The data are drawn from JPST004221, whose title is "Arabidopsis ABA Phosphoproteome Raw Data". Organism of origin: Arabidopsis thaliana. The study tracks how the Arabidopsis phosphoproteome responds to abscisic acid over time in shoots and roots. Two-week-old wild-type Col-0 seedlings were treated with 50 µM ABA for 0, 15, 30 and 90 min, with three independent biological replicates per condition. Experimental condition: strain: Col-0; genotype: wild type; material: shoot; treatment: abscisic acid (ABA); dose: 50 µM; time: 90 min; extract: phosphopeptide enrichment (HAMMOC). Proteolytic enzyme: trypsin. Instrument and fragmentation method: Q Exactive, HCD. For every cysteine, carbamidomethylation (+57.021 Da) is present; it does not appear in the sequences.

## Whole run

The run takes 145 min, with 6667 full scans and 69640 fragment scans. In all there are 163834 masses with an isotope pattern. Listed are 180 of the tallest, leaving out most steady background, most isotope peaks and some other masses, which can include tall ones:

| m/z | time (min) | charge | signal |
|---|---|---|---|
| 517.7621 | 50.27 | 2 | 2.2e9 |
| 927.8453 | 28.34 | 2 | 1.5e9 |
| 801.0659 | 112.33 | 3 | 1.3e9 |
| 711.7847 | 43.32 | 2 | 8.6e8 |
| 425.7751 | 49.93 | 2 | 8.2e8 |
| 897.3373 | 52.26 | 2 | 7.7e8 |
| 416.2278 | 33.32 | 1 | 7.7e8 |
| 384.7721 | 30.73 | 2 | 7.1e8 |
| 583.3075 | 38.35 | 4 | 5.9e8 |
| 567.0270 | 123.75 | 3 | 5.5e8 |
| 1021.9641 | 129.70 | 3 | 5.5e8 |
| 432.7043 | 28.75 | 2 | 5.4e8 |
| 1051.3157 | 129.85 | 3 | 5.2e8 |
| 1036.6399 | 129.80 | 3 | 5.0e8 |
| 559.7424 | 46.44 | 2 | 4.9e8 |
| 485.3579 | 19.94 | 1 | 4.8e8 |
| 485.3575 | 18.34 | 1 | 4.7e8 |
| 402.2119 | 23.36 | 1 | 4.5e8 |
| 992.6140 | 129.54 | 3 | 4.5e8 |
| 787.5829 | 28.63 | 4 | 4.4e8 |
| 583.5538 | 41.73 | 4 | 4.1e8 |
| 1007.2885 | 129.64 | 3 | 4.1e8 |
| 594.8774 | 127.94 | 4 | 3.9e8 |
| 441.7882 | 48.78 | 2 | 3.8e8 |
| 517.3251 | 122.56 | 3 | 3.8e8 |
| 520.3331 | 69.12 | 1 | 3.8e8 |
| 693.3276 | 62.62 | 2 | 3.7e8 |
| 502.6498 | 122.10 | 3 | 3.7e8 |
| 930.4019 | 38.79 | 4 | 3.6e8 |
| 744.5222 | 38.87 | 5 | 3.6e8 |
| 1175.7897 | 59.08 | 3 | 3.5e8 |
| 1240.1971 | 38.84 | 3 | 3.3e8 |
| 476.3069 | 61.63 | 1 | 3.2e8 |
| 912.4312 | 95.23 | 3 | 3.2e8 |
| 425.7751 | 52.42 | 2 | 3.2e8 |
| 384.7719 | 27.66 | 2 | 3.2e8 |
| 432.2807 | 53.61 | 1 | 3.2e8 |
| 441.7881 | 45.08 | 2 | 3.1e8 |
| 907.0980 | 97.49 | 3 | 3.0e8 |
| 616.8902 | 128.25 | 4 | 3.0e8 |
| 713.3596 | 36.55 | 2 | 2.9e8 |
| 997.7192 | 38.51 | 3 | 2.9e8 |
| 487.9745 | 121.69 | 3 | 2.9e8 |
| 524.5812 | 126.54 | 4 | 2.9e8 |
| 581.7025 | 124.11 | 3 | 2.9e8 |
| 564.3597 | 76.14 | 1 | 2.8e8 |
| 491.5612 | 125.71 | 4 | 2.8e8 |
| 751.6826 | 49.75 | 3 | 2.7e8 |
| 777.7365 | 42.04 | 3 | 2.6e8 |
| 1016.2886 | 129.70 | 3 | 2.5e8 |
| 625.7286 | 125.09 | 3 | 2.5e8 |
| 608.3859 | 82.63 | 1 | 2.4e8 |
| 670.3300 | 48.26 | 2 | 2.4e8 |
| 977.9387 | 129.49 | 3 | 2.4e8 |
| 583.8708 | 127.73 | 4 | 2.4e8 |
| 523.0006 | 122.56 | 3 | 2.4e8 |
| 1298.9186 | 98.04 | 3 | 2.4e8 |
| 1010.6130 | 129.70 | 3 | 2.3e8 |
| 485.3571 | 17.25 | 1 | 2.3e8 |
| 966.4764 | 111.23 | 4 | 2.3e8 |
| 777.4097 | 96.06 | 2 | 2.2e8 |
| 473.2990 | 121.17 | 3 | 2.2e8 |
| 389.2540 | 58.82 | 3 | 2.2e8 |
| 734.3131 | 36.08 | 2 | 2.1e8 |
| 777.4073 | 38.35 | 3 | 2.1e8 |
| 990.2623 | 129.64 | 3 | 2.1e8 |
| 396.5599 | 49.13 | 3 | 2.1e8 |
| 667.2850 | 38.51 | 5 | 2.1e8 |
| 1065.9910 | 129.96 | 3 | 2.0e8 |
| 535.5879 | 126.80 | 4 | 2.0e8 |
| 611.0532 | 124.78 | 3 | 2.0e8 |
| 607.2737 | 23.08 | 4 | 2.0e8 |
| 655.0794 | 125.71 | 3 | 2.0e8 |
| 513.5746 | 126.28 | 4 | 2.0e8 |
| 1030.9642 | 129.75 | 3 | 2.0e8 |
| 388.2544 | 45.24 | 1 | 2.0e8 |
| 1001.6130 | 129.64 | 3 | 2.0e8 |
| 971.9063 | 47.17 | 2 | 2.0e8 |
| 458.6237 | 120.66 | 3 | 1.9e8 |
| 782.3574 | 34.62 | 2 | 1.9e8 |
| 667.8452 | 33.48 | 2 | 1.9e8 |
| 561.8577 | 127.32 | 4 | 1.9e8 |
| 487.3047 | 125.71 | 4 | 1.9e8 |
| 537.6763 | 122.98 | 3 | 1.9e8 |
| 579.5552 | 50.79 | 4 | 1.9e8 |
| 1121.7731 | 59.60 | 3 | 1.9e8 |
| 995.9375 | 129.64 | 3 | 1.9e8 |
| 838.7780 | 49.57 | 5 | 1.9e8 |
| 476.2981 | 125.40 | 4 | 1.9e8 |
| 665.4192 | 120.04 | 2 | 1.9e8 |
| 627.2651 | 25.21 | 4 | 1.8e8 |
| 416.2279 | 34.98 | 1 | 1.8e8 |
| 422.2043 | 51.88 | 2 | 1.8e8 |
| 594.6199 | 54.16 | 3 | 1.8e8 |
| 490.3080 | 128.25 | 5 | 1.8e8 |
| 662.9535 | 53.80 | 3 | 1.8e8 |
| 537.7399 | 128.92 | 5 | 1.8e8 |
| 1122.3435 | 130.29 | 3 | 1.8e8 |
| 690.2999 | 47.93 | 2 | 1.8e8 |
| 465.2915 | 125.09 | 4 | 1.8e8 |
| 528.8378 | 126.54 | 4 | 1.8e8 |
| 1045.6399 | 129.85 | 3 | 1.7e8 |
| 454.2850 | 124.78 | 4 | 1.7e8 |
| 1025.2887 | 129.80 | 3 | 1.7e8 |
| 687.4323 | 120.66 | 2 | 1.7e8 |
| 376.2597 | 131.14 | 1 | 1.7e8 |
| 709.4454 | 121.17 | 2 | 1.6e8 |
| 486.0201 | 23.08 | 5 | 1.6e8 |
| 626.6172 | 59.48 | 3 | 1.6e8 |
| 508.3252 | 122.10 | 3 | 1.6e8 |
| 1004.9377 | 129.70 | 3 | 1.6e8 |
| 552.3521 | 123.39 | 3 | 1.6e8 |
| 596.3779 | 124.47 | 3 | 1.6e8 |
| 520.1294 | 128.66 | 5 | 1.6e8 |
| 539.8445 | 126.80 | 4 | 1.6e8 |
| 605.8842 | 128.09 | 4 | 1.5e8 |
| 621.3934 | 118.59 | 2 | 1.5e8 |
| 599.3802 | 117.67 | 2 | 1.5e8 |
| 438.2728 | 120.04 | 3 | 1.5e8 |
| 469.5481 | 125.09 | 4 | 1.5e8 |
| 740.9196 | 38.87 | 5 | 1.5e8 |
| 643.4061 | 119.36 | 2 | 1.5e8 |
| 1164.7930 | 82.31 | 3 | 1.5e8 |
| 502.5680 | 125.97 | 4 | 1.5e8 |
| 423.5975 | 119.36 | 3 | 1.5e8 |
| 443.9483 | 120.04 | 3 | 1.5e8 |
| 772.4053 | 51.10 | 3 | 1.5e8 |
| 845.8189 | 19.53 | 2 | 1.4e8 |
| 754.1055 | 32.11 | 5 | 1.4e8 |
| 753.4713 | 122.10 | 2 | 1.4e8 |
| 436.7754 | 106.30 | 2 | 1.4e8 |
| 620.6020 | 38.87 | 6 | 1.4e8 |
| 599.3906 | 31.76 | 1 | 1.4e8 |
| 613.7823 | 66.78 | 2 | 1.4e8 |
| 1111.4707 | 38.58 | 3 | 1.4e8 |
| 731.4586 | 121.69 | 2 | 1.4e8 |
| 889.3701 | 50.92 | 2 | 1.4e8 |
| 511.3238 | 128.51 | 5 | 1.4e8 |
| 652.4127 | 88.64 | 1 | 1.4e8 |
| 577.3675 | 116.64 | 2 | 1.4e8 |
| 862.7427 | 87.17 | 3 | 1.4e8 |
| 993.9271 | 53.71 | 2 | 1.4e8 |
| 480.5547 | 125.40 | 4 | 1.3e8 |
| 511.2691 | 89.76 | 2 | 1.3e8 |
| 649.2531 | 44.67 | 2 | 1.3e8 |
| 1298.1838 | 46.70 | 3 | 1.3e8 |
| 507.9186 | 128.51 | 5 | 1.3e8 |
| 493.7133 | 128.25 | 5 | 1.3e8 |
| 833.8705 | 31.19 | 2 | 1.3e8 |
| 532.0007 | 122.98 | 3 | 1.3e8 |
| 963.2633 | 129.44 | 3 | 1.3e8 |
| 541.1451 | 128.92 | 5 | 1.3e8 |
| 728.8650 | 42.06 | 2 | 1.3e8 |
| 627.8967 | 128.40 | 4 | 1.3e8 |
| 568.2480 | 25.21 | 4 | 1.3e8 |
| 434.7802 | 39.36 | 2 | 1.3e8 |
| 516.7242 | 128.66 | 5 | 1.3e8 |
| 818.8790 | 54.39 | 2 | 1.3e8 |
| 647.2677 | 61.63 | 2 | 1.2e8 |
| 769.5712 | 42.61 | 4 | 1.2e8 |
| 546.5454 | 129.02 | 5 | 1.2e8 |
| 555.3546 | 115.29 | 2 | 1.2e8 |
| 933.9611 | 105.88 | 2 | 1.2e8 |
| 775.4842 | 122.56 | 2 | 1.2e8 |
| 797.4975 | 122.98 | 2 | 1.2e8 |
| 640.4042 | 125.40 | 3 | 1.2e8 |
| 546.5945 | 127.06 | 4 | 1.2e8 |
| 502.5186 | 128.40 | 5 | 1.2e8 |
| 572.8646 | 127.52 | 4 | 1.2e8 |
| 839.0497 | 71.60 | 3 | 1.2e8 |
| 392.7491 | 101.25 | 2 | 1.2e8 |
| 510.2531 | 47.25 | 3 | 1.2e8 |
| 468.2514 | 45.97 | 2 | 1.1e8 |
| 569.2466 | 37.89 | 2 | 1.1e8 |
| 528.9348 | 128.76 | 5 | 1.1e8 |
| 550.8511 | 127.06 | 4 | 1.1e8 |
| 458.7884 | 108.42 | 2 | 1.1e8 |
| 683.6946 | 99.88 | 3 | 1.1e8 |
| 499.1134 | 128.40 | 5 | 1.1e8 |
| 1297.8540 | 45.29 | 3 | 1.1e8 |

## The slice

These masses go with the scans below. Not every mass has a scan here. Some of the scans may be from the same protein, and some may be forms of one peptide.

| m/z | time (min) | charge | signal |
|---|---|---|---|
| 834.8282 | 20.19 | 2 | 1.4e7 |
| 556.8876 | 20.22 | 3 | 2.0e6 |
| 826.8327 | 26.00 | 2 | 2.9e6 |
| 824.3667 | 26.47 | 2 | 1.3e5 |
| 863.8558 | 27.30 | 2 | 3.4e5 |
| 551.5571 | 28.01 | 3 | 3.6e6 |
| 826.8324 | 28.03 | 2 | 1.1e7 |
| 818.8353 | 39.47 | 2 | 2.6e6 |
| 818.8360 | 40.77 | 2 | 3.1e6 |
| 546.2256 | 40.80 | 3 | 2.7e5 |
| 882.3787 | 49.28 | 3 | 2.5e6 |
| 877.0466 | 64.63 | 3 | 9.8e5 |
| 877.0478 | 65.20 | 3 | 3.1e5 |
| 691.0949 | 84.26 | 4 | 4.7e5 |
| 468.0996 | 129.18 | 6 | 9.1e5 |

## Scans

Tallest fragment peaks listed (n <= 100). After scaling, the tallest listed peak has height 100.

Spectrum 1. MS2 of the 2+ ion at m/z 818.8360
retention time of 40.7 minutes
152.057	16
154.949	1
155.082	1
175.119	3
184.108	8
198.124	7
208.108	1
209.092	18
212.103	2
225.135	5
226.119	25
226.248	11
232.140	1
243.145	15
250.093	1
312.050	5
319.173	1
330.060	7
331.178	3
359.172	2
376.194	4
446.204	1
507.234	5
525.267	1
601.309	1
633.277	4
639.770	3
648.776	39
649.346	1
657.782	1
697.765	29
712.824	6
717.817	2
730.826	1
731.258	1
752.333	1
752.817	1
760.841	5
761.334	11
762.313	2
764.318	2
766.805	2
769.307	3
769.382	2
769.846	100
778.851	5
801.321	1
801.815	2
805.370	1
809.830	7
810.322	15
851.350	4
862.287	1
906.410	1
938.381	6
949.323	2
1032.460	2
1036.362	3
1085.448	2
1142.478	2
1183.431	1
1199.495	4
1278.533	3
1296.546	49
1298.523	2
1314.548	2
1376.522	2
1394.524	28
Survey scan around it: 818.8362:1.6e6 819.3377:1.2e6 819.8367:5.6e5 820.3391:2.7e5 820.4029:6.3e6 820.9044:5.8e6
Putative peptide: NKPGGFSSMGS[Phospho]MGSGR [99%]
Peak assignments: int. PG 155.08 | y1+ 175.12 | int. PGG 212.10 | b2-H2O+ 225.14 | b2-NH3+ 226.12 | y2+ 232.14 | b2+ 243.15 | y3+ 319.17 | int. PGGF 359.17 | y4+ 376.19 | int. PGGFS 446.20 | y5+ 507.23 | b6+ 601.31 | y7-H3PO4+ 633.28 | y14-H3PO4++ 648.78 | y14++ 697.77 | y15-H3PO4++ 712.82 | y7+ 731.26 | y8-H3PO4+ 764.32 | precursor-H3PO4++ 769.85 | precursor-H2O++ 809.83 | precursor-NH3++ 810.32 | y9-H3PO4+ 851.35 | y8+ 862.29 | b9+ 906.41 | y10-H3PO4+ 938.38 | y9+ 949.32 | b11-H3PO4+ 1032.46 | y10+ 1036.36 | y11-H3PO4+ 1085.45 | y12-H3PO4+ 1142.48 | y11+ 1183.43 | y13-H3PO4+ 1199.50 | y14-H3PO4+ 1296.55 | y14-H2O+ 1376.52 | y14+ 1394.52

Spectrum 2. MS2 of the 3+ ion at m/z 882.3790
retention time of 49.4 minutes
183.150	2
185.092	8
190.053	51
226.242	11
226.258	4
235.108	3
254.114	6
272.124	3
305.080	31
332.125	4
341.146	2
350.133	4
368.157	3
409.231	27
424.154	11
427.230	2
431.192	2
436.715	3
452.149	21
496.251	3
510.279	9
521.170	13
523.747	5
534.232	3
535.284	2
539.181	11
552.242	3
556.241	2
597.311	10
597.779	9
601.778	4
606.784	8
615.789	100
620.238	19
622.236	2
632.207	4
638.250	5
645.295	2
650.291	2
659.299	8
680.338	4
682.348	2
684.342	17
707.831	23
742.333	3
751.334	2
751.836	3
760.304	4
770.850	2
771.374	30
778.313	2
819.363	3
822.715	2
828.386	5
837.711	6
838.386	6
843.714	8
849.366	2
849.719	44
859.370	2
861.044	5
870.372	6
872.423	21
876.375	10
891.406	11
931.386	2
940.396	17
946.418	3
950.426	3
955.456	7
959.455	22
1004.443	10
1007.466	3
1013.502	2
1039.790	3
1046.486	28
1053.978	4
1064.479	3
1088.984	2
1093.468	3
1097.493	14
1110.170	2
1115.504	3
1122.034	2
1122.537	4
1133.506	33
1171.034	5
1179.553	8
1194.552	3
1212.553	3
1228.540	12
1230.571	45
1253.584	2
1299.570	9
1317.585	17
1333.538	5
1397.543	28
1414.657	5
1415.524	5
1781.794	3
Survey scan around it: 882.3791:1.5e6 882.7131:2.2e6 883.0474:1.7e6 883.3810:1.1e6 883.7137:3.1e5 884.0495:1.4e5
Putative peptide: [Acetyl]-M[Oxidation]DFSVKPSGGS[Phospho]PSPSSSTSSSTPHR [99%]
Peak assignments: int. PS 185.09 | b1+ 190.05 | int. FS 235.11 | int. SPS-H2O 254.11 | int. SPS 272.12 | b2+ 305.08 | int. DFS-H2O 332.13 | int. DFS 350.13 | y3+ 409.23 | a3+ 424.15 | y8++ 436.72 | b3+ 452.15 | y4+ 510.28 | b4-H2O+ 521.17 | y10++ 523.75 | b4+ 539.18 | y5+ 597.31 | y12-H2O++ 606.78 | y12++ 615.79 | b5-H2O+ 620.24 | b5+ 638.25 | y13++ 659.30 | y6+ 684.34 | y14++ 707.83 | b15-H3PO4++ 751.33 | b15-H3PO4++ isotope 751.84 | y16-H3PO4++ 770.85 | y7+ 771.37 | y24+++ 819.36 | precursor-H3PO4+++ 849.72 | precursor-CH4SO+++ 861.04 | y8+ 872.42 | precursor-H2O+++ 876.38 | y19-H3PO4++ 891.41 | y19-H2O++ 931.39 | y19++ 940.40 | b8+ 950.43 | y20-H3PO4++ 955.46 | y9+ 959.46 | y20++ 1004.44 | y10+ 1046.49 | y21++ 1053.98 | b10+ 1064.48 | y22-NH3++ 1088.98 | y22++ 1097.49 | y11-H2O+ 1115.50 | y23-H3PO4++ 1122.03 | y23-H3PO4++ isotope 1122.54 | y23++ 1171.03 | y24-H3PO4++ 1179.55 | y12-H2O+ 1212.55 | y24++ 1228.54 | y12+ 1230.57 | b13-H2O+ 1397.54 | y14+ 1414.66 | y19-H3PO4+ 1781.79

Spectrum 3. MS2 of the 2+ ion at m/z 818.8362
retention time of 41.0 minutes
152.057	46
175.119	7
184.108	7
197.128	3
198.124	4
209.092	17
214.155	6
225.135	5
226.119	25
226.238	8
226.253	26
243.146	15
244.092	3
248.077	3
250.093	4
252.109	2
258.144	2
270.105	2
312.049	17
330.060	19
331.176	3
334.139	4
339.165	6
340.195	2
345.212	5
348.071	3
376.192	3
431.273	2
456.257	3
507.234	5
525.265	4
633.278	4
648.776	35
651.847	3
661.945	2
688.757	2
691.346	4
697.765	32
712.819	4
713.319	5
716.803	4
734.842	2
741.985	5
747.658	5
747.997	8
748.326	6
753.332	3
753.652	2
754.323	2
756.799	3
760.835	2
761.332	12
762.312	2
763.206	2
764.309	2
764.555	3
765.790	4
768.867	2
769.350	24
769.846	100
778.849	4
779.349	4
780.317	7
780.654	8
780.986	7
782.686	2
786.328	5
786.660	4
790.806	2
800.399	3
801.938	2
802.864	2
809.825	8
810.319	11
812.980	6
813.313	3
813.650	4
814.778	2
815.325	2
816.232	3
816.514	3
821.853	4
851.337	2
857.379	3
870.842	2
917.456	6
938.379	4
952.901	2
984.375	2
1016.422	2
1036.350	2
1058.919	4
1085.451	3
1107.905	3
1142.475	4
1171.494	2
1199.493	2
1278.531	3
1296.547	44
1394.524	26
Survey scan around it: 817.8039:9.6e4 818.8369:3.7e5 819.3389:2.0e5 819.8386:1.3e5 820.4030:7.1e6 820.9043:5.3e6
The same precursor as scan 1 and at about the same time. Shared peaks include that scan's b2+, y1+, y4+, y5+, y10+, y14+ and y14++.
Putative peptide: NKPGGFSSMGS[Phospho]MGSGR [80%]; NKPGGFSS[Phospho]MGSMGSGR [10%]
Peak assignments, assuming the first: y1+ 175.12 | b2-H2O+ 225.14 | b2-NH3+ 226.12 | b2+ 243.15 | b3+ 340.20 | y4+ 376.19 | y5+ 507.23 | y7-H3PO4+ 633.28 | y14-H3PO4++ 648.78 | y14-H2O++ 688.76 | y14++ 697.77 | y15-H3PO4++ 712.82 | y15-H3PO4++ isotope 713.32 | y8-H3PO4+ 764.31 | precursor-H3PO4++ 769.85 | precursor-H2O++ 809.83 | precursor-NH3++ 810.32 | y9-H3PO4+ 851.34 | y10-H3PO4+ 938.38 | y10+ 1036.35 | y11-H3PO4+ 1085.45 | y12-H3PO4+ 1142.48 | y13-H3PO4+ 1199.49 | y14-H3PO4+ 1296.55 | y14+ 1394.52

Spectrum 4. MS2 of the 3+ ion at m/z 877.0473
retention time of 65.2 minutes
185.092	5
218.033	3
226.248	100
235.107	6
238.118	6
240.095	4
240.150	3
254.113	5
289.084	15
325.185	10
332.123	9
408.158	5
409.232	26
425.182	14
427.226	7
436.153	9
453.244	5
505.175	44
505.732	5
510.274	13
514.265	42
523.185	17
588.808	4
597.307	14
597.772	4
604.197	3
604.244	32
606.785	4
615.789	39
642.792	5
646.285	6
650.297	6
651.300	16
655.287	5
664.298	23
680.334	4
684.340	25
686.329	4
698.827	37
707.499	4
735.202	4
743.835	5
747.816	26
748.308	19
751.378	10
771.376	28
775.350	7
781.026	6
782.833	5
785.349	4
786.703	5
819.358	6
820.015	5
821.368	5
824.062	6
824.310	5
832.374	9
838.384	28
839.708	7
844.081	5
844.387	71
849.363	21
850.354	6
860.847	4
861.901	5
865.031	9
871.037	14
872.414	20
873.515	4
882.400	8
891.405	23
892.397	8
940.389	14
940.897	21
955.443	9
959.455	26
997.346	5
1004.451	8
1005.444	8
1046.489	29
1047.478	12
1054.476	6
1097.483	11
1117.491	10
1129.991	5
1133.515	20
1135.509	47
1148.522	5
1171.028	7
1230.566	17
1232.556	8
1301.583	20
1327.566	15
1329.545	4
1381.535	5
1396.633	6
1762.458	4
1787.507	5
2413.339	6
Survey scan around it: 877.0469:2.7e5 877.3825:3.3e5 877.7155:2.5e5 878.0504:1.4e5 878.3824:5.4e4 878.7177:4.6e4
Relative to scan 2, this peptide measures about 16.00 Da lighter. Shared peaks include that scan's y10+, y12+, y12++, y19++, y20++, y22++, y23++ and y24+++. Moved by the same mass: scan 2's b2+ to 289.08, b3+ to 436.15, b4+ to 523.19.
Putative peptide: [Acetyl]-MDFSVKPSGGSPS[Phospho]PSSSTSSSTPHR [99%]
Peak assignments: int. PS 185.09 | int. FS 235.11 | b2+ 289.08 | a3+ 408.16 | y3+ 409.23 | b3+ 436.15 | b4-H2O+ 505.18 | y4+ 510.27 | b4+ 523.19 | y5+ 597.31 | b5-H2O+ 604.24 | y12-H2O++ 606.79 | y12++ 615.79 | y13-H3PO4++ 650.30 | b13-H3PO4++ 651.30 | y6+ 684.34 | y14-H3PO4++ 698.83 | y14++ 747.82 | y7+ 771.38 | y24+++ 819.36 | precursor-H3PO4+++ 844.39 | precursor-H2O+++ 871.04 | y8+ 872.41 | y19-H3PO4++ 891.41 | y19++ 940.39 | y19++ isotope 940.90 | y20-H3PO4++ 955.44 | y9+ 959.46 | y20++ 1004.45 | y10+ 1046.49 | y22++ 1097.48 | b11-H2O+ 1117.49 | y11+ 1133.52 | b11+ 1135.51 | y23++ 1171.03 | y12+ 1230.57 | b12+ 1232.56 | b13-H3PO4+ 1301.58 | b13-H2O+ 1381.54 | y14-H3PO4+ 1396.63

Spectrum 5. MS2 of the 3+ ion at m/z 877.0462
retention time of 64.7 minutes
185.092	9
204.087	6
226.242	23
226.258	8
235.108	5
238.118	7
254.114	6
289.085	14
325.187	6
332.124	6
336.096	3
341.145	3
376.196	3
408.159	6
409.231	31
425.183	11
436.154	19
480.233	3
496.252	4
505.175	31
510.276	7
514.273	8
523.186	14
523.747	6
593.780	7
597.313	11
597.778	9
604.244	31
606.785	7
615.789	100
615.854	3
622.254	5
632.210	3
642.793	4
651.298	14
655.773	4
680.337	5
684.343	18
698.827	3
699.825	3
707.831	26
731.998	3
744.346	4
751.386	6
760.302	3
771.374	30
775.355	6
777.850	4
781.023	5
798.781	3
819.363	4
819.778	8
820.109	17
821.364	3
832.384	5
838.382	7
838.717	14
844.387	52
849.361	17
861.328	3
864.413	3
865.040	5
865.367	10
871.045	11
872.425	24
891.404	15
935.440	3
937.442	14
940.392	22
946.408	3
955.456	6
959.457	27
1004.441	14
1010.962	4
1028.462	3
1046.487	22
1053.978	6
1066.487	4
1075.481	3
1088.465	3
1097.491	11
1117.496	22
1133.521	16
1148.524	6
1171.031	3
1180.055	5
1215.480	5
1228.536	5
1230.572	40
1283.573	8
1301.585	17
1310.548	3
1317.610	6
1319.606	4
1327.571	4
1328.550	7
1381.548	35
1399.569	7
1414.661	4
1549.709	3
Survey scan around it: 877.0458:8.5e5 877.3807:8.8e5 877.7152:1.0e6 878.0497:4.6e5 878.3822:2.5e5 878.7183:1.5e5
Same precursor as scan 4 and at about the same time. A modification may sit on another residue here, which would move the fragments between the two sites. Recurring here: that scan's y11+, y12+, y12++, y19++, y20++, y22++, y23++ and y24+++.
Putative peptide: [Acetyl]-MDFSVKPSGGS[Phospho]PSPSSSTSSSTPHR [65%]; [Acetyl]-MDFSVKPS[Phospho]GGSPSPSSSTSSSTPHR [35%]
Peak assignments, assuming the first: int. PS 185.09 | int. FS 235.11 | b2+ 289.09 | a3+ 408.16 | y3+ 409.23 | b3+ 436.15 | y9++ 480.23 | b4-H2O+ 505.18 | y4+ 510.28 | b4+ 523.19 | y10++ 523.75 | y5+ 597.31 | b5-H2O+ 604.24 | y12-H2O++ 606.79 | y12++ 615.79 | b5+ 622.25 | b13-H3PO4++ 651.30 | y6+ 684.34 | y14-H2O++ 698.83 | b14-H3PO4++ 699.83 | y14++ 707.83 | y22+++ 732.00 | y7+ 771.37 | y23+++ 781.02 | y24+++ 819.36 | precursor-H3PO4+++ 844.39 | precursor-H2O+++ 871.05 | y8+ 872.43 | y19-H3PO4++ 891.40 | y19++ 940.39 | y20-H3PO4++ 955.46 | y9+ 959.46 | y20++ 1004.44 | y10+ 1046.49 | y21++ 1053.98 | y22++ 1097.49 | b11-H3PO4+ 1117.50 | y11+ 1133.52 | y23++ 1171.03 | b11+ 1215.48 | y24++ 1228.54 | y12+ 1230.57 | b13-H3PO4+ 1301.59 | y13+ 1317.61 | b13-H2O+ 1381.55 | b13+ 1399.57 | y14+ 1414.66

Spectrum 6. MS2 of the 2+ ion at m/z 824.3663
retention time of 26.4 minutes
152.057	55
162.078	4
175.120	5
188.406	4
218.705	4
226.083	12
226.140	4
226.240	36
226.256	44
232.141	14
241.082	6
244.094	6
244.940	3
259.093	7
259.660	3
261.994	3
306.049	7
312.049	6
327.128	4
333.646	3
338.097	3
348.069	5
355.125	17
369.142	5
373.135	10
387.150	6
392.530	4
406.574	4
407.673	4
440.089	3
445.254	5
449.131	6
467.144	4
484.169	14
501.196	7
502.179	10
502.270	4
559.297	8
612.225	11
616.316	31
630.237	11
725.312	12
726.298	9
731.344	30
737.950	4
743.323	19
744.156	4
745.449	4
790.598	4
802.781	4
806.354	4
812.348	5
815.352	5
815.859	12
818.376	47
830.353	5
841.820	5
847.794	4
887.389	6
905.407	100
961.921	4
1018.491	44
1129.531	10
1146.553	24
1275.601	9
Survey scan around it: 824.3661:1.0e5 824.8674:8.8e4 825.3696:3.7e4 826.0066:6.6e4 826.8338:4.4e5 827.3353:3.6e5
Putative peptide: ENEEQLSSN[Deamidated]GGGGGVGR [99%]
Peak assignments: y1+ 175.12 | b2-H2O+ 226.08 | y2+ 232.14 | int. EE-H2O 241.08 | b2+ 244.09 | int. EE 259.09 | b3-H2O+ 355.13 | int. EEQ-H2O 369.14 | b3+ 373.14 | int. EEQ 387.15 | y5+ 445.25 | b4-H2O+ 484.17 | int. NEEQ 501.20 | b4+ 502.18 | y6+ 502.27 | y7+ 559.30 | b5-H2O+ 612.23 | y8+ 616.32 | b5+ 630.24 | b6-H2O+ 725.31 | b6-NH3+ 726.30 | y9+ 731.34 | b6+ 743.32 | b7-H2O+ 812.35 | precursor-H2O++ 815.35 | precursor-NH3++ 815.86 | y10+ 818.38 | b7+ 830.35 | y11-H2O+ 887.39 | y11+ 905.41 | y12+ 1018.49 | y13-NH3+ 1129.53 | y13+ 1146.55 | y14+ 1275.60

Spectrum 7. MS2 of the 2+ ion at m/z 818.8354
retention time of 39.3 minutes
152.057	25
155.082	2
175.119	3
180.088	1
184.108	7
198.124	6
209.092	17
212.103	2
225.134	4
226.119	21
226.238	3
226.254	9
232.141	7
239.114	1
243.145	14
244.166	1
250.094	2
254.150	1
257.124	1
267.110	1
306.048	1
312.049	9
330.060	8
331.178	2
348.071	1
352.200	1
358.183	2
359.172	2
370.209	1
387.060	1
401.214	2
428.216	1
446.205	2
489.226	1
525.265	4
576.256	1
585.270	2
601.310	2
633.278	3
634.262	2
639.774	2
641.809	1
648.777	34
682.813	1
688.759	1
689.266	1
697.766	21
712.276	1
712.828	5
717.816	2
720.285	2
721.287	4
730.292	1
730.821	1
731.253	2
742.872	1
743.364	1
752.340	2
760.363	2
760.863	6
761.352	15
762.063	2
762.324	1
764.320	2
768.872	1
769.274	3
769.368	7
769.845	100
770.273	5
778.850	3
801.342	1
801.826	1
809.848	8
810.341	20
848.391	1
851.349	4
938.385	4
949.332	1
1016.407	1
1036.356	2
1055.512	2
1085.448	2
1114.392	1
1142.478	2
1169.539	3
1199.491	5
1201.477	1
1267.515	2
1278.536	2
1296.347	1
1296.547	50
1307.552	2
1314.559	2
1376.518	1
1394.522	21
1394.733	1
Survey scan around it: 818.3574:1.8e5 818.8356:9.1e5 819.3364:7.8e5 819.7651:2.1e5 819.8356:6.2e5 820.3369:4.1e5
Same precursor as scan 1. A modification may sit on another residue here, which would move the fragments between the two sites. Recurring here: scan 1's b6+, y1+, y2+, y7+, y9+, y10+, y14+ and y14++.
Putative peptide: NKPGGFSSMGSMGS[Phospho]GR [95%]; NKPGGFSSMGS[Phospho]MGSGR [5%]
Peak assignments, assuming the first: int. PG 155.08 | y1+ 175.12 | int. PGG 212.10 | b2-H2O+ 225.13 | b2-NH3+ 226.12 | y2+ 232.14 | b2+ 243.15 | y4-H3PO4+ 358.18 | int. PGGF 359.17 | int. PGGFS 446.21 | y5-H3PO4+ 489.23 | y6-H3PO4+ 576.26 | b6+ 601.31 | y7-H3PO4+ 633.28 | y14-H3PO4++ 648.78 | y14-H2O++ 688.76 | y14-H2O++ isotope 689.27 | y14++ 697.77 | y15-H3PO4++ 712.83 | y7+ 731.25 | y8-H3PO4+ 764.32 | precursor-H3PO4++ 769.85 | y9-H3PO4+ 851.35 | y10-H3PO4+ 938.39 | y9+ 949.33 | y10+ 1036.36 | y11-H3PO4+ 1085.45 | y12-H3PO4+ 1142.48 | y13-H3PO4+ 1199.49 | y14-H3PO4+ 1296.55 | b14-H3PO4+ 1307.55 | y14-H2O+ 1376.52 | y14+ 1394.52

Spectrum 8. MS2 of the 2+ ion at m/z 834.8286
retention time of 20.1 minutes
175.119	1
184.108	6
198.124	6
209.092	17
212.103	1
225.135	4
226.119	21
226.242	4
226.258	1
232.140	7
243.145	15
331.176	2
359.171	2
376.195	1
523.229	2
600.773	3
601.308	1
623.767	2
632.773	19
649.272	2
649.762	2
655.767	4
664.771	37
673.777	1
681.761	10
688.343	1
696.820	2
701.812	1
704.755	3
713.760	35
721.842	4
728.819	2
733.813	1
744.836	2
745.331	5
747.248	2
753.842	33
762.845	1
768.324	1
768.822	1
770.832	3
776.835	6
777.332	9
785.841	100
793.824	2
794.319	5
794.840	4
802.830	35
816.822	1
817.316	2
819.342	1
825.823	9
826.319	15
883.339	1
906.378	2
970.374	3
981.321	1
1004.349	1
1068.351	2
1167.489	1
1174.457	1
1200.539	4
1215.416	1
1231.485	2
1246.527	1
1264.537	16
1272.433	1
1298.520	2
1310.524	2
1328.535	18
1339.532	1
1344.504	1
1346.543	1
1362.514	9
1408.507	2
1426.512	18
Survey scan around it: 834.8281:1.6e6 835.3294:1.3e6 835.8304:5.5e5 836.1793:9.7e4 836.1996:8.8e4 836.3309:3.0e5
Compared with scan 1, the neutral mass is about 31.99 Da heavier. Recurring here: that scan's b2+, b6+, y1+, y2+ and y4+. Shifted by that mass, divided by the ion's charge: that scan's y9+ to 981.32, y10+ to 1068.35, y11+ to 1215.42, y14+ to 1426.51, y14++ to 713.76.
Putative peptide: NKPGGFSSM[Oxidation]GS[Phospho]M[Oxidation]GSGR [95%]
Peak assignments: y1+ 175.12 | int. PGG 212.10 | b2-H2O+ 225.14 | b2-NH3+ 226.12 | y2+ 232.14 | b2+ 243.15 | y4-NH3+ 359.17 | y4+ 376.20 | y5+ 523.23 | b6+ 601.31 | y7-H3PO4+ 649.27 | y14-H3PO4++ 664.77 | y14-CH4SO++ 681.76 | b7+ 688.34 | y14-H2O++ 704.76 | y14++ 713.76 | y15-H3PO4++ 728.82 | y7+ 747.25 | precursor-H3PO4++ 785.84 | precursor-CH4SO++ 802.83 | precursor-H2O++ 825.82 | precursor-NH3++ 826.32 | y9-H3PO4+ 883.34 | y10-H3PO4+ 970.37 | y9+ 981.32 | y10-CH4SO+ 1004.35 | y10+ 1068.35 | y12-H3PO4+ 1174.46 | y11+ 1215.42 | y13-H3PO4+ 1231.49 | y12+ 1272.43 | y14-H3PO4+ 1328.54 | b14-H3PO4+ 1339.53 | y14-CH4SO+ 1362.51 | y14-H2O+ 1408.51 | y14+ 1426.51

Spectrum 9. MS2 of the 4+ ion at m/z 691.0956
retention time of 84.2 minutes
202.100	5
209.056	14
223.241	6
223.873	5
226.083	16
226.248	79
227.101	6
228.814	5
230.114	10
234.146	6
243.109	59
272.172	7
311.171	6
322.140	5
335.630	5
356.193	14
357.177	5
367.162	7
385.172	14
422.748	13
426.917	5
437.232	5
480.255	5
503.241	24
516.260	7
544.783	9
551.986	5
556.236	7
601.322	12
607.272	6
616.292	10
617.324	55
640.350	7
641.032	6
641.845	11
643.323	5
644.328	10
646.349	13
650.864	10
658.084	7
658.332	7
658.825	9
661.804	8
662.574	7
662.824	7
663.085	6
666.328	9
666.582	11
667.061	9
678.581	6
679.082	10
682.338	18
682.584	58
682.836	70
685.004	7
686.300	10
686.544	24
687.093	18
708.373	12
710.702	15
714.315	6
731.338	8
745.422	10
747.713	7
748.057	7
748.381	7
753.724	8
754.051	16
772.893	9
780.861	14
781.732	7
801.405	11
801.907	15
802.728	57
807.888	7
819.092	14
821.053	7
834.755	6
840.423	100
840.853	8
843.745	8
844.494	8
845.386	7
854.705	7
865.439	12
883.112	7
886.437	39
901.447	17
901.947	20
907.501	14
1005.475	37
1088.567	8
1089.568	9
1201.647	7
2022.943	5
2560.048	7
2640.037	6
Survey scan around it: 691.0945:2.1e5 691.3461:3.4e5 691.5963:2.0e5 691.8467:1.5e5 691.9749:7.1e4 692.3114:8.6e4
Putative peptide: NQLM[Oxidation]ESLKAEGEDVIEDVKPTGQSK [99%]
Peak assignments: b2-NH3+ 226.08 | y2+ 234.15 | b2+ 243.11 | b3+ 356.19 | y8++ 422.75 | y9++ 480.26 | y5-NH3+ 503.24 | b9++ 516.26 | y10++ 544.78 | y11++ 601.32 | y6+ 617.32 | y12-H2O++ 641.85 | y12++ 650.86 | y13++ 708.37 | y20+++ 710.70 | b13++ 731.34 | y7+ 745.42 | y21+++ 753.72 | y21+++ isotope 754.05 | y14++ 772.89 | b14++ 780.86 | y15++ 801.41 | y15++ isotope 801.91 | y22+++ 802.73 | y23+++ 840.42 | y8+ 844.49 | y24+++ 883.11 | y17++ 901.45 | y17++ isotope 901.95 | y10+ 1088.57 | y10+ isotope 1089.57 | y11+ 1201.65

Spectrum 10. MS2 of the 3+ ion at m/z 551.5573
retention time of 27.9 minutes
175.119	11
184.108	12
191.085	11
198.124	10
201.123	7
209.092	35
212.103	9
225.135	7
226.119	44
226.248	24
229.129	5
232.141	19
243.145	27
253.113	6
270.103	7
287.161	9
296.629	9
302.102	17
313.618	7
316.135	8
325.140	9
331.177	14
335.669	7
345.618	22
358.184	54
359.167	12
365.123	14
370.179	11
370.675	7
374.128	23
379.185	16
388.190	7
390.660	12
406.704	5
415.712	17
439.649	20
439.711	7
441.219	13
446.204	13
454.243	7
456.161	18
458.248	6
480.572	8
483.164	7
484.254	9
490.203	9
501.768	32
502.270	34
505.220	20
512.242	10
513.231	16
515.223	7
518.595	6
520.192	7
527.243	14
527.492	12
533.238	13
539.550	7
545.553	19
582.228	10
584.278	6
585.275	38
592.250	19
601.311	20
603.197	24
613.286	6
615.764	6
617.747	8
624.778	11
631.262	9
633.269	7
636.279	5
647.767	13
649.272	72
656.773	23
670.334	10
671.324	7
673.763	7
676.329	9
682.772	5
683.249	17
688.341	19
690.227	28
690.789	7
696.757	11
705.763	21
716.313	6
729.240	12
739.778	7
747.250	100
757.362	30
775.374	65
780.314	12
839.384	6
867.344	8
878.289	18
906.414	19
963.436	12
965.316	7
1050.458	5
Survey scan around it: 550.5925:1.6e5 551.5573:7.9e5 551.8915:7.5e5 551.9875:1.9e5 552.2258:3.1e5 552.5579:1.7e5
Against scan 8, this peptide measures about 15.99 Da lighter. Recurring here: scan 8's b2+, b6+, b7+, y1+, y2+ and y7+. Shifted by that mass, divided by the ion's charge: scan 8's y9+ to 965.32, y14++ to 705.76.
Putative peptide: NKPGGFSSMGSM[Oxidation]GS[Phospho]GR [99%]
Peak assignments: y1+ 175.12 | int. PGG 212.10 | b2-H2O+ 225.14 | b2-NH3+ 226.12 | y2+ 232.14 | b2+ 243.15 | y5-H3PO4++ 253.11 | y5-CH4SO++ 270.10 | y6-H3PO4++ 296.63 | y5++ 302.10 | y6-CH4SO++ 313.62 | y7-H3PO4++ 325.14 | b7-H2O++ 335.67 | y6++ 345.62 | y4-H3PO4+ 358.18 | y7-H2O++ 365.12 | y7++ 374.13 | b8-H2O++ 379.19 | b8++ 388.19 | y8-H3PO4++ 390.66 | y8++ 439.65 | int. PGGFS 446.20 | b5+ 454.24 | y4+ 456.16 | y9++ 483.16 | y5-H3PO4+ 505.22 | int. PGGFSS 533.24 | precursor-H2O+++ 545.55 | b6-NH3+ 584.28 | y6-H3PO4+ 592.25 | b6+ 601.31 | y5+ 603.20 | y7-H3PO4+ 649.27 | y14-H3PO4++ 656.77 | b7-H2O+ 670.33 | y14-CH4SO++ 673.76 | y7-CH4SO+ 683.25 | b7+ 688.34 | y6+ 690.23 | b15-H3PO4++ 690.79 | y14-H2O++ 696.76 | y14++ 705.76 | y7-H2O+ 729.24 | b15++ 739.78 | y7+ 747.25 | b8-H2O+ 757.36 | b8+ 775.37 | y8-H3PO4+ 780.31 | y9-H3PO4+ 867.34 | y8+ 878.29 | b9+ 906.41 | b10+ 963.44 | y9+ 965.32

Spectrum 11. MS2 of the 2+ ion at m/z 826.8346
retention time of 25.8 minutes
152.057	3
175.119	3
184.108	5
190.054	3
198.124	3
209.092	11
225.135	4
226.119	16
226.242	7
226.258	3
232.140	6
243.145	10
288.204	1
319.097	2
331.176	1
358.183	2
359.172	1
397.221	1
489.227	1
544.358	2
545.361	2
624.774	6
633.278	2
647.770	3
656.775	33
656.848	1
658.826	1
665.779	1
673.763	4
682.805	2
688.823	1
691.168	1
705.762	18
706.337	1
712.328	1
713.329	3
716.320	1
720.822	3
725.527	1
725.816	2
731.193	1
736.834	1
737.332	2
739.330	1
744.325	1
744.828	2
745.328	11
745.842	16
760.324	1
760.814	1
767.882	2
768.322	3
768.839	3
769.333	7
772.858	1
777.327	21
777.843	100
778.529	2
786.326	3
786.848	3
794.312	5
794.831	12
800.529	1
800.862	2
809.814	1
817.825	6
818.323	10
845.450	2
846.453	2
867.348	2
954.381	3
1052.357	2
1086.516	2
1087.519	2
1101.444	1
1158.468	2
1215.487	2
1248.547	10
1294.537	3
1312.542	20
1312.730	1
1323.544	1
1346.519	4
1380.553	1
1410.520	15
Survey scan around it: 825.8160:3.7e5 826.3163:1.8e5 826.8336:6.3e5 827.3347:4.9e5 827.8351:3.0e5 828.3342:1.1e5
Putative peptide: NKPGGFS[Phospho]SM[Oxidation]GSMGSGR [45%]; NKPGGFSSMGSM[Oxidation]GS[Phospho]GR [30%]; NKPGGFSSMGS[Phospho]M[Oxidation]GSGR [10%]; NKPGGFSS[Phospho]MGSM[Oxidation]GSGR [10%]
Peak assignments, assuming the first: y1+ 175.12 | b2-H2O+ 225.14 | b2-NH3+ 226.12 | y2+ 232.14 | b2+ 243.15 | y4-H2O+ 358.18 | y4-NH3+ 359.17 | b4+ 397.22 | y5-H2O+ 489.23 | y7-H2O+ 633.28 | y14-H3PO4++ 656.78 | y14-CH4SO++ 673.76 | y14++ 705.76 | y15-H3PO4++ 720.82 | y15-H2O++ 760.81 | precursor-H3PO4++ 777.84 | precursor-CH4SO++ 794.83 | precursor-H2O++ 817.83 | precursor-NH3++ 818.32 | y9-H2O+ 867.35 | y10-H3PO4+ 954.38 | y10+ 1052.36 | y11-H3PO4+ 1101.44 | y12-H3PO4+ 1158.47 | y13-H3PO4+ 1215.49 | y14-H3PO4+ 1312.54 | b14-H3PO4+ 1323.54 | y14-CH4SO+ 1346.52 | y14+ 1410.52

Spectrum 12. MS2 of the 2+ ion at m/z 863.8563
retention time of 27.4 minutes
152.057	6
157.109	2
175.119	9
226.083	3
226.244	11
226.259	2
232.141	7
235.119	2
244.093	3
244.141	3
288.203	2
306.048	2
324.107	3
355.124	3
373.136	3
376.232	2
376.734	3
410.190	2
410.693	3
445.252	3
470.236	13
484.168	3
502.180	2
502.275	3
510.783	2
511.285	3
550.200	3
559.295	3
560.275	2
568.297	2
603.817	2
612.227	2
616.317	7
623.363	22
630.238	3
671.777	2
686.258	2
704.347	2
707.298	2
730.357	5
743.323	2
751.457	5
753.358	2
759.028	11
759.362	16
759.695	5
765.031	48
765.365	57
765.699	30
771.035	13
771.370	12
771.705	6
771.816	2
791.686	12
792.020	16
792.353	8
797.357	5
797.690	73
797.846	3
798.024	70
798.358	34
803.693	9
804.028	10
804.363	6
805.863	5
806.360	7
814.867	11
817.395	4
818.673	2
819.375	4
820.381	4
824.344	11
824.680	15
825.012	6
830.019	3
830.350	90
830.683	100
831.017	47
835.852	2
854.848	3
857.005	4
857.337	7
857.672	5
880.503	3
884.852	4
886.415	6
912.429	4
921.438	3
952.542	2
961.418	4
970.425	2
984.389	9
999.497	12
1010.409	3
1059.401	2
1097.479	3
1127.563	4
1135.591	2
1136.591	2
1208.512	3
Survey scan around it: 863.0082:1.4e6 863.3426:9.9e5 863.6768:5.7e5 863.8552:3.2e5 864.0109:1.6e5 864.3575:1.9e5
Relative to scan 6, the neutral mass is about 78.98 Da heavier. The peaks in common include scan 6's b5+, b6+, y1+, y2+, y5+, y6+, y7+ and y8+. Moved by the same mass: that scan's y11+ to 984.39, y12+ to 1097.48.
Putative peptide: ENEEQLS[Phospho]SNGGGGGVGR [90%]
Peak assignments: y1-H2O+ 157.11 | y1+ 175.12 | b2-H2O+ 226.08 | y2+ 232.14 | b2+ 244.09 | b3-H2O+ 355.12 | b3+ 373.14 | y5+ 445.25 | b4-H2O+ 484.17 | b4+ 502.18 | y6+ 502.28 | y7+ 559.30 | b5-H2O+ 612.23 | y8+ 616.32 | b5+ 630.24 | y9+ 730.36 | b6+ 743.32 | precursor-H3PO4++ 814.87 | y10+ 817.40 | precursor-H2O++ 854.85 | y11-H3PO4+ 886.42 | y11+ 984.39 | y12-H3PO4+ 999.50 | y12+ 1097.48 | y13-H3PO4+ 1127.56 | y13-NH3+ 1208.51

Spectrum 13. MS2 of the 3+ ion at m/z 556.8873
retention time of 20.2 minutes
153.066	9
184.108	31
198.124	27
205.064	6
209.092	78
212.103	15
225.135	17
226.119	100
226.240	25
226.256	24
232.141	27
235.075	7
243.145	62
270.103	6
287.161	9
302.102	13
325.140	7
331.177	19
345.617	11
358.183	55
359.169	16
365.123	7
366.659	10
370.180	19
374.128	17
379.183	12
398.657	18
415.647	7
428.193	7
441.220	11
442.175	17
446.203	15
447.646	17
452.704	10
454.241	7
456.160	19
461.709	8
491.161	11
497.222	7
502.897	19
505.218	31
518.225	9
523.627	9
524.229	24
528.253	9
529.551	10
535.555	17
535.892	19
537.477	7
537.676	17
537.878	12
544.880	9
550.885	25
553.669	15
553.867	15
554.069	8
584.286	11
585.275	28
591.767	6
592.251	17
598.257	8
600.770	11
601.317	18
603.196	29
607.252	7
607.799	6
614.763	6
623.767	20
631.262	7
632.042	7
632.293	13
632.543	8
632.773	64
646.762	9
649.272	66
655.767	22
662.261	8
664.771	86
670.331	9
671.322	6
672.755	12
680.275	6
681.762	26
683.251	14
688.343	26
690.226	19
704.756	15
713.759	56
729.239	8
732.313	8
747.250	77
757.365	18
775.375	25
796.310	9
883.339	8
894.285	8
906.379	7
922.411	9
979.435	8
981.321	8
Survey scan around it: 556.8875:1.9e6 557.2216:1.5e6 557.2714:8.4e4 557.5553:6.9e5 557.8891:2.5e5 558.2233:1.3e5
The same neutral mass as scan 8, in a different charge state and at about the same time. A modification may sit on another residue here, which would move the fragments between the two sites. The peaks in common include that scan's b2+, b7+, y2+, y7+, y9+ and y14++.
Putative peptide: NKPGGFSSM[Oxidation]GSM[Oxidation]GS[Phospho]GR [99%]
Peak assignments: int. M[Oxidation]G 205.06 | int. PGG 212.10 | b2-H2O+ 225.14 | b2-NH3+ 226.12 | y2+ 232.14 | int. SM[Oxidation] 235.08 | b2+ 243.15 | y5-CH4SO++ 270.10 | y5++ 302.10 | y7-H3PO4++ 325.14 | y6++ 345.62 | y4-H3PO4+ 358.18 | int. PGGF 359.17 | y7-H2O++ 365.12 | y7++ 374.13 | b8-H2O++ 379.18 | y8-H3PO4++ 398.66 | y8-CH4SO++ 415.65 | y9-H3PO4++ 442.18 | int. PGGFS 446.20 | y8++ 447.65 | b9-H2O++ 452.70 | b5+ 454.24 | y4+ 456.16 | b9++ 461.71 | y9++ 491.16 | y5-H3PO4+ 505.22 | precursor-H3PO4+++ 524.23 | precursor-CH4SO+++ 535.56 | precursor-CH4SO+++ isotope 535.89 | precursor-H2O+++ 550.89 | b6-NH3+ 584.29 | y6-H3PO4+ 592.25 | y5+ 603.20 | b12++ 607.25 | y7-H3PO4+ 649.27 | y14-H3PO4++ 664.77 | b7-H2O+ 670.33 | b7-NH3+ 671.32 | y14-CH4SO++ 681.76 | y7-CH4SO+ 683.25 | b7+ 688.34 | y6+ 690.23 | y14-H2O++ 704.76 | y14++ 713.76 | y7-H2O+ 729.24 | y7+ 747.25 | b8-H2O+ 757.37 | b8+ 775.38 | y8-H3PO4+ 796.31 | y9-H3PO4+ 883.34 | y8+ 894.29 | b9+ 922.41 | b10+ 979.44 | y9+ 981.32

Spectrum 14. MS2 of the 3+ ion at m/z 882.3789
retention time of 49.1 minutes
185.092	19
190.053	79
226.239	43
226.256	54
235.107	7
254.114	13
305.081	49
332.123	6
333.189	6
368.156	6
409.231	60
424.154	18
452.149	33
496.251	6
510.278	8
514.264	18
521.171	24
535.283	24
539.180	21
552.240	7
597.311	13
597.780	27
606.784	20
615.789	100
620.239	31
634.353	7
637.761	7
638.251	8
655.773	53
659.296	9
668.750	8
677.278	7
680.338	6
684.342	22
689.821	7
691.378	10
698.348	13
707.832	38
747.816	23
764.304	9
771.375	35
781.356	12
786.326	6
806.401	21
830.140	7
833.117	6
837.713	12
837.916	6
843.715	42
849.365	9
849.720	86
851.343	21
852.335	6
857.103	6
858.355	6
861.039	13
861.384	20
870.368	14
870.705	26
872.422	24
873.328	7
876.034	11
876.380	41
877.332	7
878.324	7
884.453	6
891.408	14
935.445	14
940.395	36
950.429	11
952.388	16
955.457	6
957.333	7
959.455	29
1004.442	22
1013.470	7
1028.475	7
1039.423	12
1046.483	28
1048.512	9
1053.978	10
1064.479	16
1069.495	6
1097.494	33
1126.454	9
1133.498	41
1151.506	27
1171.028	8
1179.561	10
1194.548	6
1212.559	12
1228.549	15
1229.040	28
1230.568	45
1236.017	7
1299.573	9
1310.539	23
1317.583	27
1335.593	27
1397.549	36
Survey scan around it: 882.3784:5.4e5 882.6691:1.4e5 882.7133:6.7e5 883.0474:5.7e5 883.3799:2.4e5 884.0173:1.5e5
Putative peptide: [Acetyl]-M[Oxidation]DFSVKPSGGSPS[Phospho]PSSSTSSSTPHR [40%]; [Acetyl]-M[Oxidation]DFSVKPSGGSPSPSS[Phospho]STSSSTPHR [25%]; [Acetyl]-M[Oxidation]DFSVKPSGGSPSPS[Phospho]SSTSSSTPHR [20%]; [Acetyl]-M[Oxidation]DFSVKPSGGSPSPSSS[Phospho]TSSSTPHR [5%]
Peak assignments, assuming the first: int. PS 185.09 | b1+ 190.05 | int. FS 235.11 | b2+ 305.08 | y3+ 409.23 | a3+ 424.15 | b3+ 452.15 | y4+ 510.28 | b4-H2O+ 521.17 | b4+ 539.18 | y5+ 597.31 | y12-H2O++ 606.78 | y12++ 615.79 | b5-H2O+ 620.24 | b5+ 638.25 | b13-H3PO4++ 659.30 | y6+ 684.34 | y14++ 747.82 | y7+ 771.38 | precursor-H3PO4+++ 849.72 | y8+ 872.42 | precursor-H2O+++ 876.38 | y19-H3PO4++ 891.41 | y19++ 940.40 | b8+ 950.43 | y20-H3PO4++ 955.46 | y9+ 959.46 | y20++ 1004.44 | y10-H2O+ 1028.48 | y10+ 1046.48 | y22-H3PO4++ 1048.51 | y21++ 1053.98 | b10+ 1064.48 | y22++ 1097.49 | b11+ 1151.51 | y23++ 1171.03 | y24-H3PO4++ 1179.56 | y12-H2O+ 1212.56 | y24++ 1228.55 | y12+ 1230.57 | b24++ 1236.02 | b13-H3PO4+ 1317.58

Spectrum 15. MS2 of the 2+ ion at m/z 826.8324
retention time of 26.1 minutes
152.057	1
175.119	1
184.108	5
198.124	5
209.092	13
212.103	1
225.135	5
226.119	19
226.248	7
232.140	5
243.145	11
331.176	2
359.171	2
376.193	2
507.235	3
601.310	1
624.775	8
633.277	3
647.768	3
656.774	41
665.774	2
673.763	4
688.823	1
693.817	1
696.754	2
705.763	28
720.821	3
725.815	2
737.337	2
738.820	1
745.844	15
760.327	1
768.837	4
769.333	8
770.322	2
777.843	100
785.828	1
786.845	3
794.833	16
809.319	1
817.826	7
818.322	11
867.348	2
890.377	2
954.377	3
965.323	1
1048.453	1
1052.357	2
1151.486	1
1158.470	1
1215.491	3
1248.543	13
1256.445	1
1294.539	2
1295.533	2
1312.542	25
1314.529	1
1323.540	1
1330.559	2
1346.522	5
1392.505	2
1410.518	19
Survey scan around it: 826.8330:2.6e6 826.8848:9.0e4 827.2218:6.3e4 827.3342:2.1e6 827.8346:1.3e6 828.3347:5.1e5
Same neutral mass as scan 10, at another charge, but 2 min earlier. A modification may sit on another residue here, which would move the fragments between the two sites. Recurring here: that scan's b2+, b6+, y1+, y2+, y9+ and y14++.
Putative peptide: NKPGGFSSM[Oxidation]GS[Phospho]MGSGR [80%]; NKPGGFSS[Phospho]M[Oxidation]GSMGSGR [15%]
Peak assignments, assuming the first: y1+ 175.12 | int. PGG 212.10 | b2-H2O+ 225.14 | b2-NH3+ 226.12 | y2+ 232.14 | b2+ 243.15 | y4-NH3+ 359.17 | y4+ 376.19 | y5+ 507.24 | b6+ 601.31 | y7-H3PO4+ 633.28 | y14-H3PO4++ 656.77 | y14-CH4SO++ 673.76 | y14-H2O++ 696.75 | y14++ 705.76 | y15-H3PO4++ 720.82 | precursor-H3PO4++ 777.84 | precursor-CH4SO++ 794.83 | precursor-H2O++ 817.83 | precursor-NH3++ 818.32 | y9-H3PO4+ 867.35 | y10-H3PO4+ 954.38 | y9+ 965.32 | b11-H3PO4+ 1048.45 | y10+ 1052.36 | y12-H3PO4+ 1158.47 | y13-H3PO4+ 1215.49 | y12+ 1256.45 | y14-H3PO4+ 1312.54 | b14-H3PO4+ 1323.54 | y14-CH4SO+ 1346.52 | y14-H2O+ 1392.51 | y14+ 1410.52

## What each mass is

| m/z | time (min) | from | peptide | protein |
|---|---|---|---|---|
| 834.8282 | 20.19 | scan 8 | NKPGGFSSM[Oxidation]GS[Phospho]M[Oxidation]GSGR | At5g05010 |
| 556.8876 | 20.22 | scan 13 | NKPGGFSSM[Oxidation]GSM[Oxidation]GS[Phospho]GR | At5g05010 |
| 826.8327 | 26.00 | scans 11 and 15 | NKPGGFSSM[Oxidation]GS[Phospho]MGSGR (site uncertain) | At5g05010 |
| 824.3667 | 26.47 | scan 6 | ENEEQLSSN[Deamidated]GGGGGVGR | Hyccin (A0A178UFA2) |
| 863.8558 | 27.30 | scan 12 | ENEEQLS[Phospho]SNGGGGGVGR | Hyccin (A0A178UFA2) |
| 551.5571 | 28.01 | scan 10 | NKPGGFSSMGSM[Oxidation]GS[Phospho]GR | At5g05010 |
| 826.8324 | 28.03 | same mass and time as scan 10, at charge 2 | NKPGGFSSMGSM[Oxidation]GS[Phospho]GR | At5g05010 |
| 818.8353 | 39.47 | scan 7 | NKPGGFSSMGSMGS[Phospho]GR (site uncertain) | At5g05010 |
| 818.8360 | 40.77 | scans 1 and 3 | NKPGGFSSMGS[Phospho]MGSGR | At5g05010 |
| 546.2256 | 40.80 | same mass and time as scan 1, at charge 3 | NKPGGFSSMGS[Phospho]MGSGR | At5g05010 |
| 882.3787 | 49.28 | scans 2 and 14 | [Acetyl]-M[Oxidation]DFSVKPSGGS[Phospho]PSPSSSTSSSTPHR | Hyccin (A0A178UFA2) |
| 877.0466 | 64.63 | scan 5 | [Acetyl]-MDFSVKPSGGS[Phospho]PSPSSSTSSSTPHR (site uncertain) | Hyccin (A0A178UFA2) |
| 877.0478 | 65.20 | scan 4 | [Acetyl]-MDFSVKPSGGSPS[Phospho]PSSSTSSSTPHR | Hyccin (A0A178UFA2) |
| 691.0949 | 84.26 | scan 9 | NQLM[Oxidation]ESLKAEGEDVIEDVKPTGQSK | At5g05010 |
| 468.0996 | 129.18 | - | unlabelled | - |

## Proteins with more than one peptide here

- Scans 1, 3, 7, 8, 9, 10, 11, 13 and 15: 2 peptides of Coatomer subunit delta (At5g05010, Q93Y22). These scans cover residues 174-189 and 251-275 of its 527 residues.
- Scans 2, 4, 5, 6, 12 and 14: 2 peptides of Hyccin (At5g64090, A0A178UFA2). These scans cover residues 1-25 and 330-346 of its 448 residues.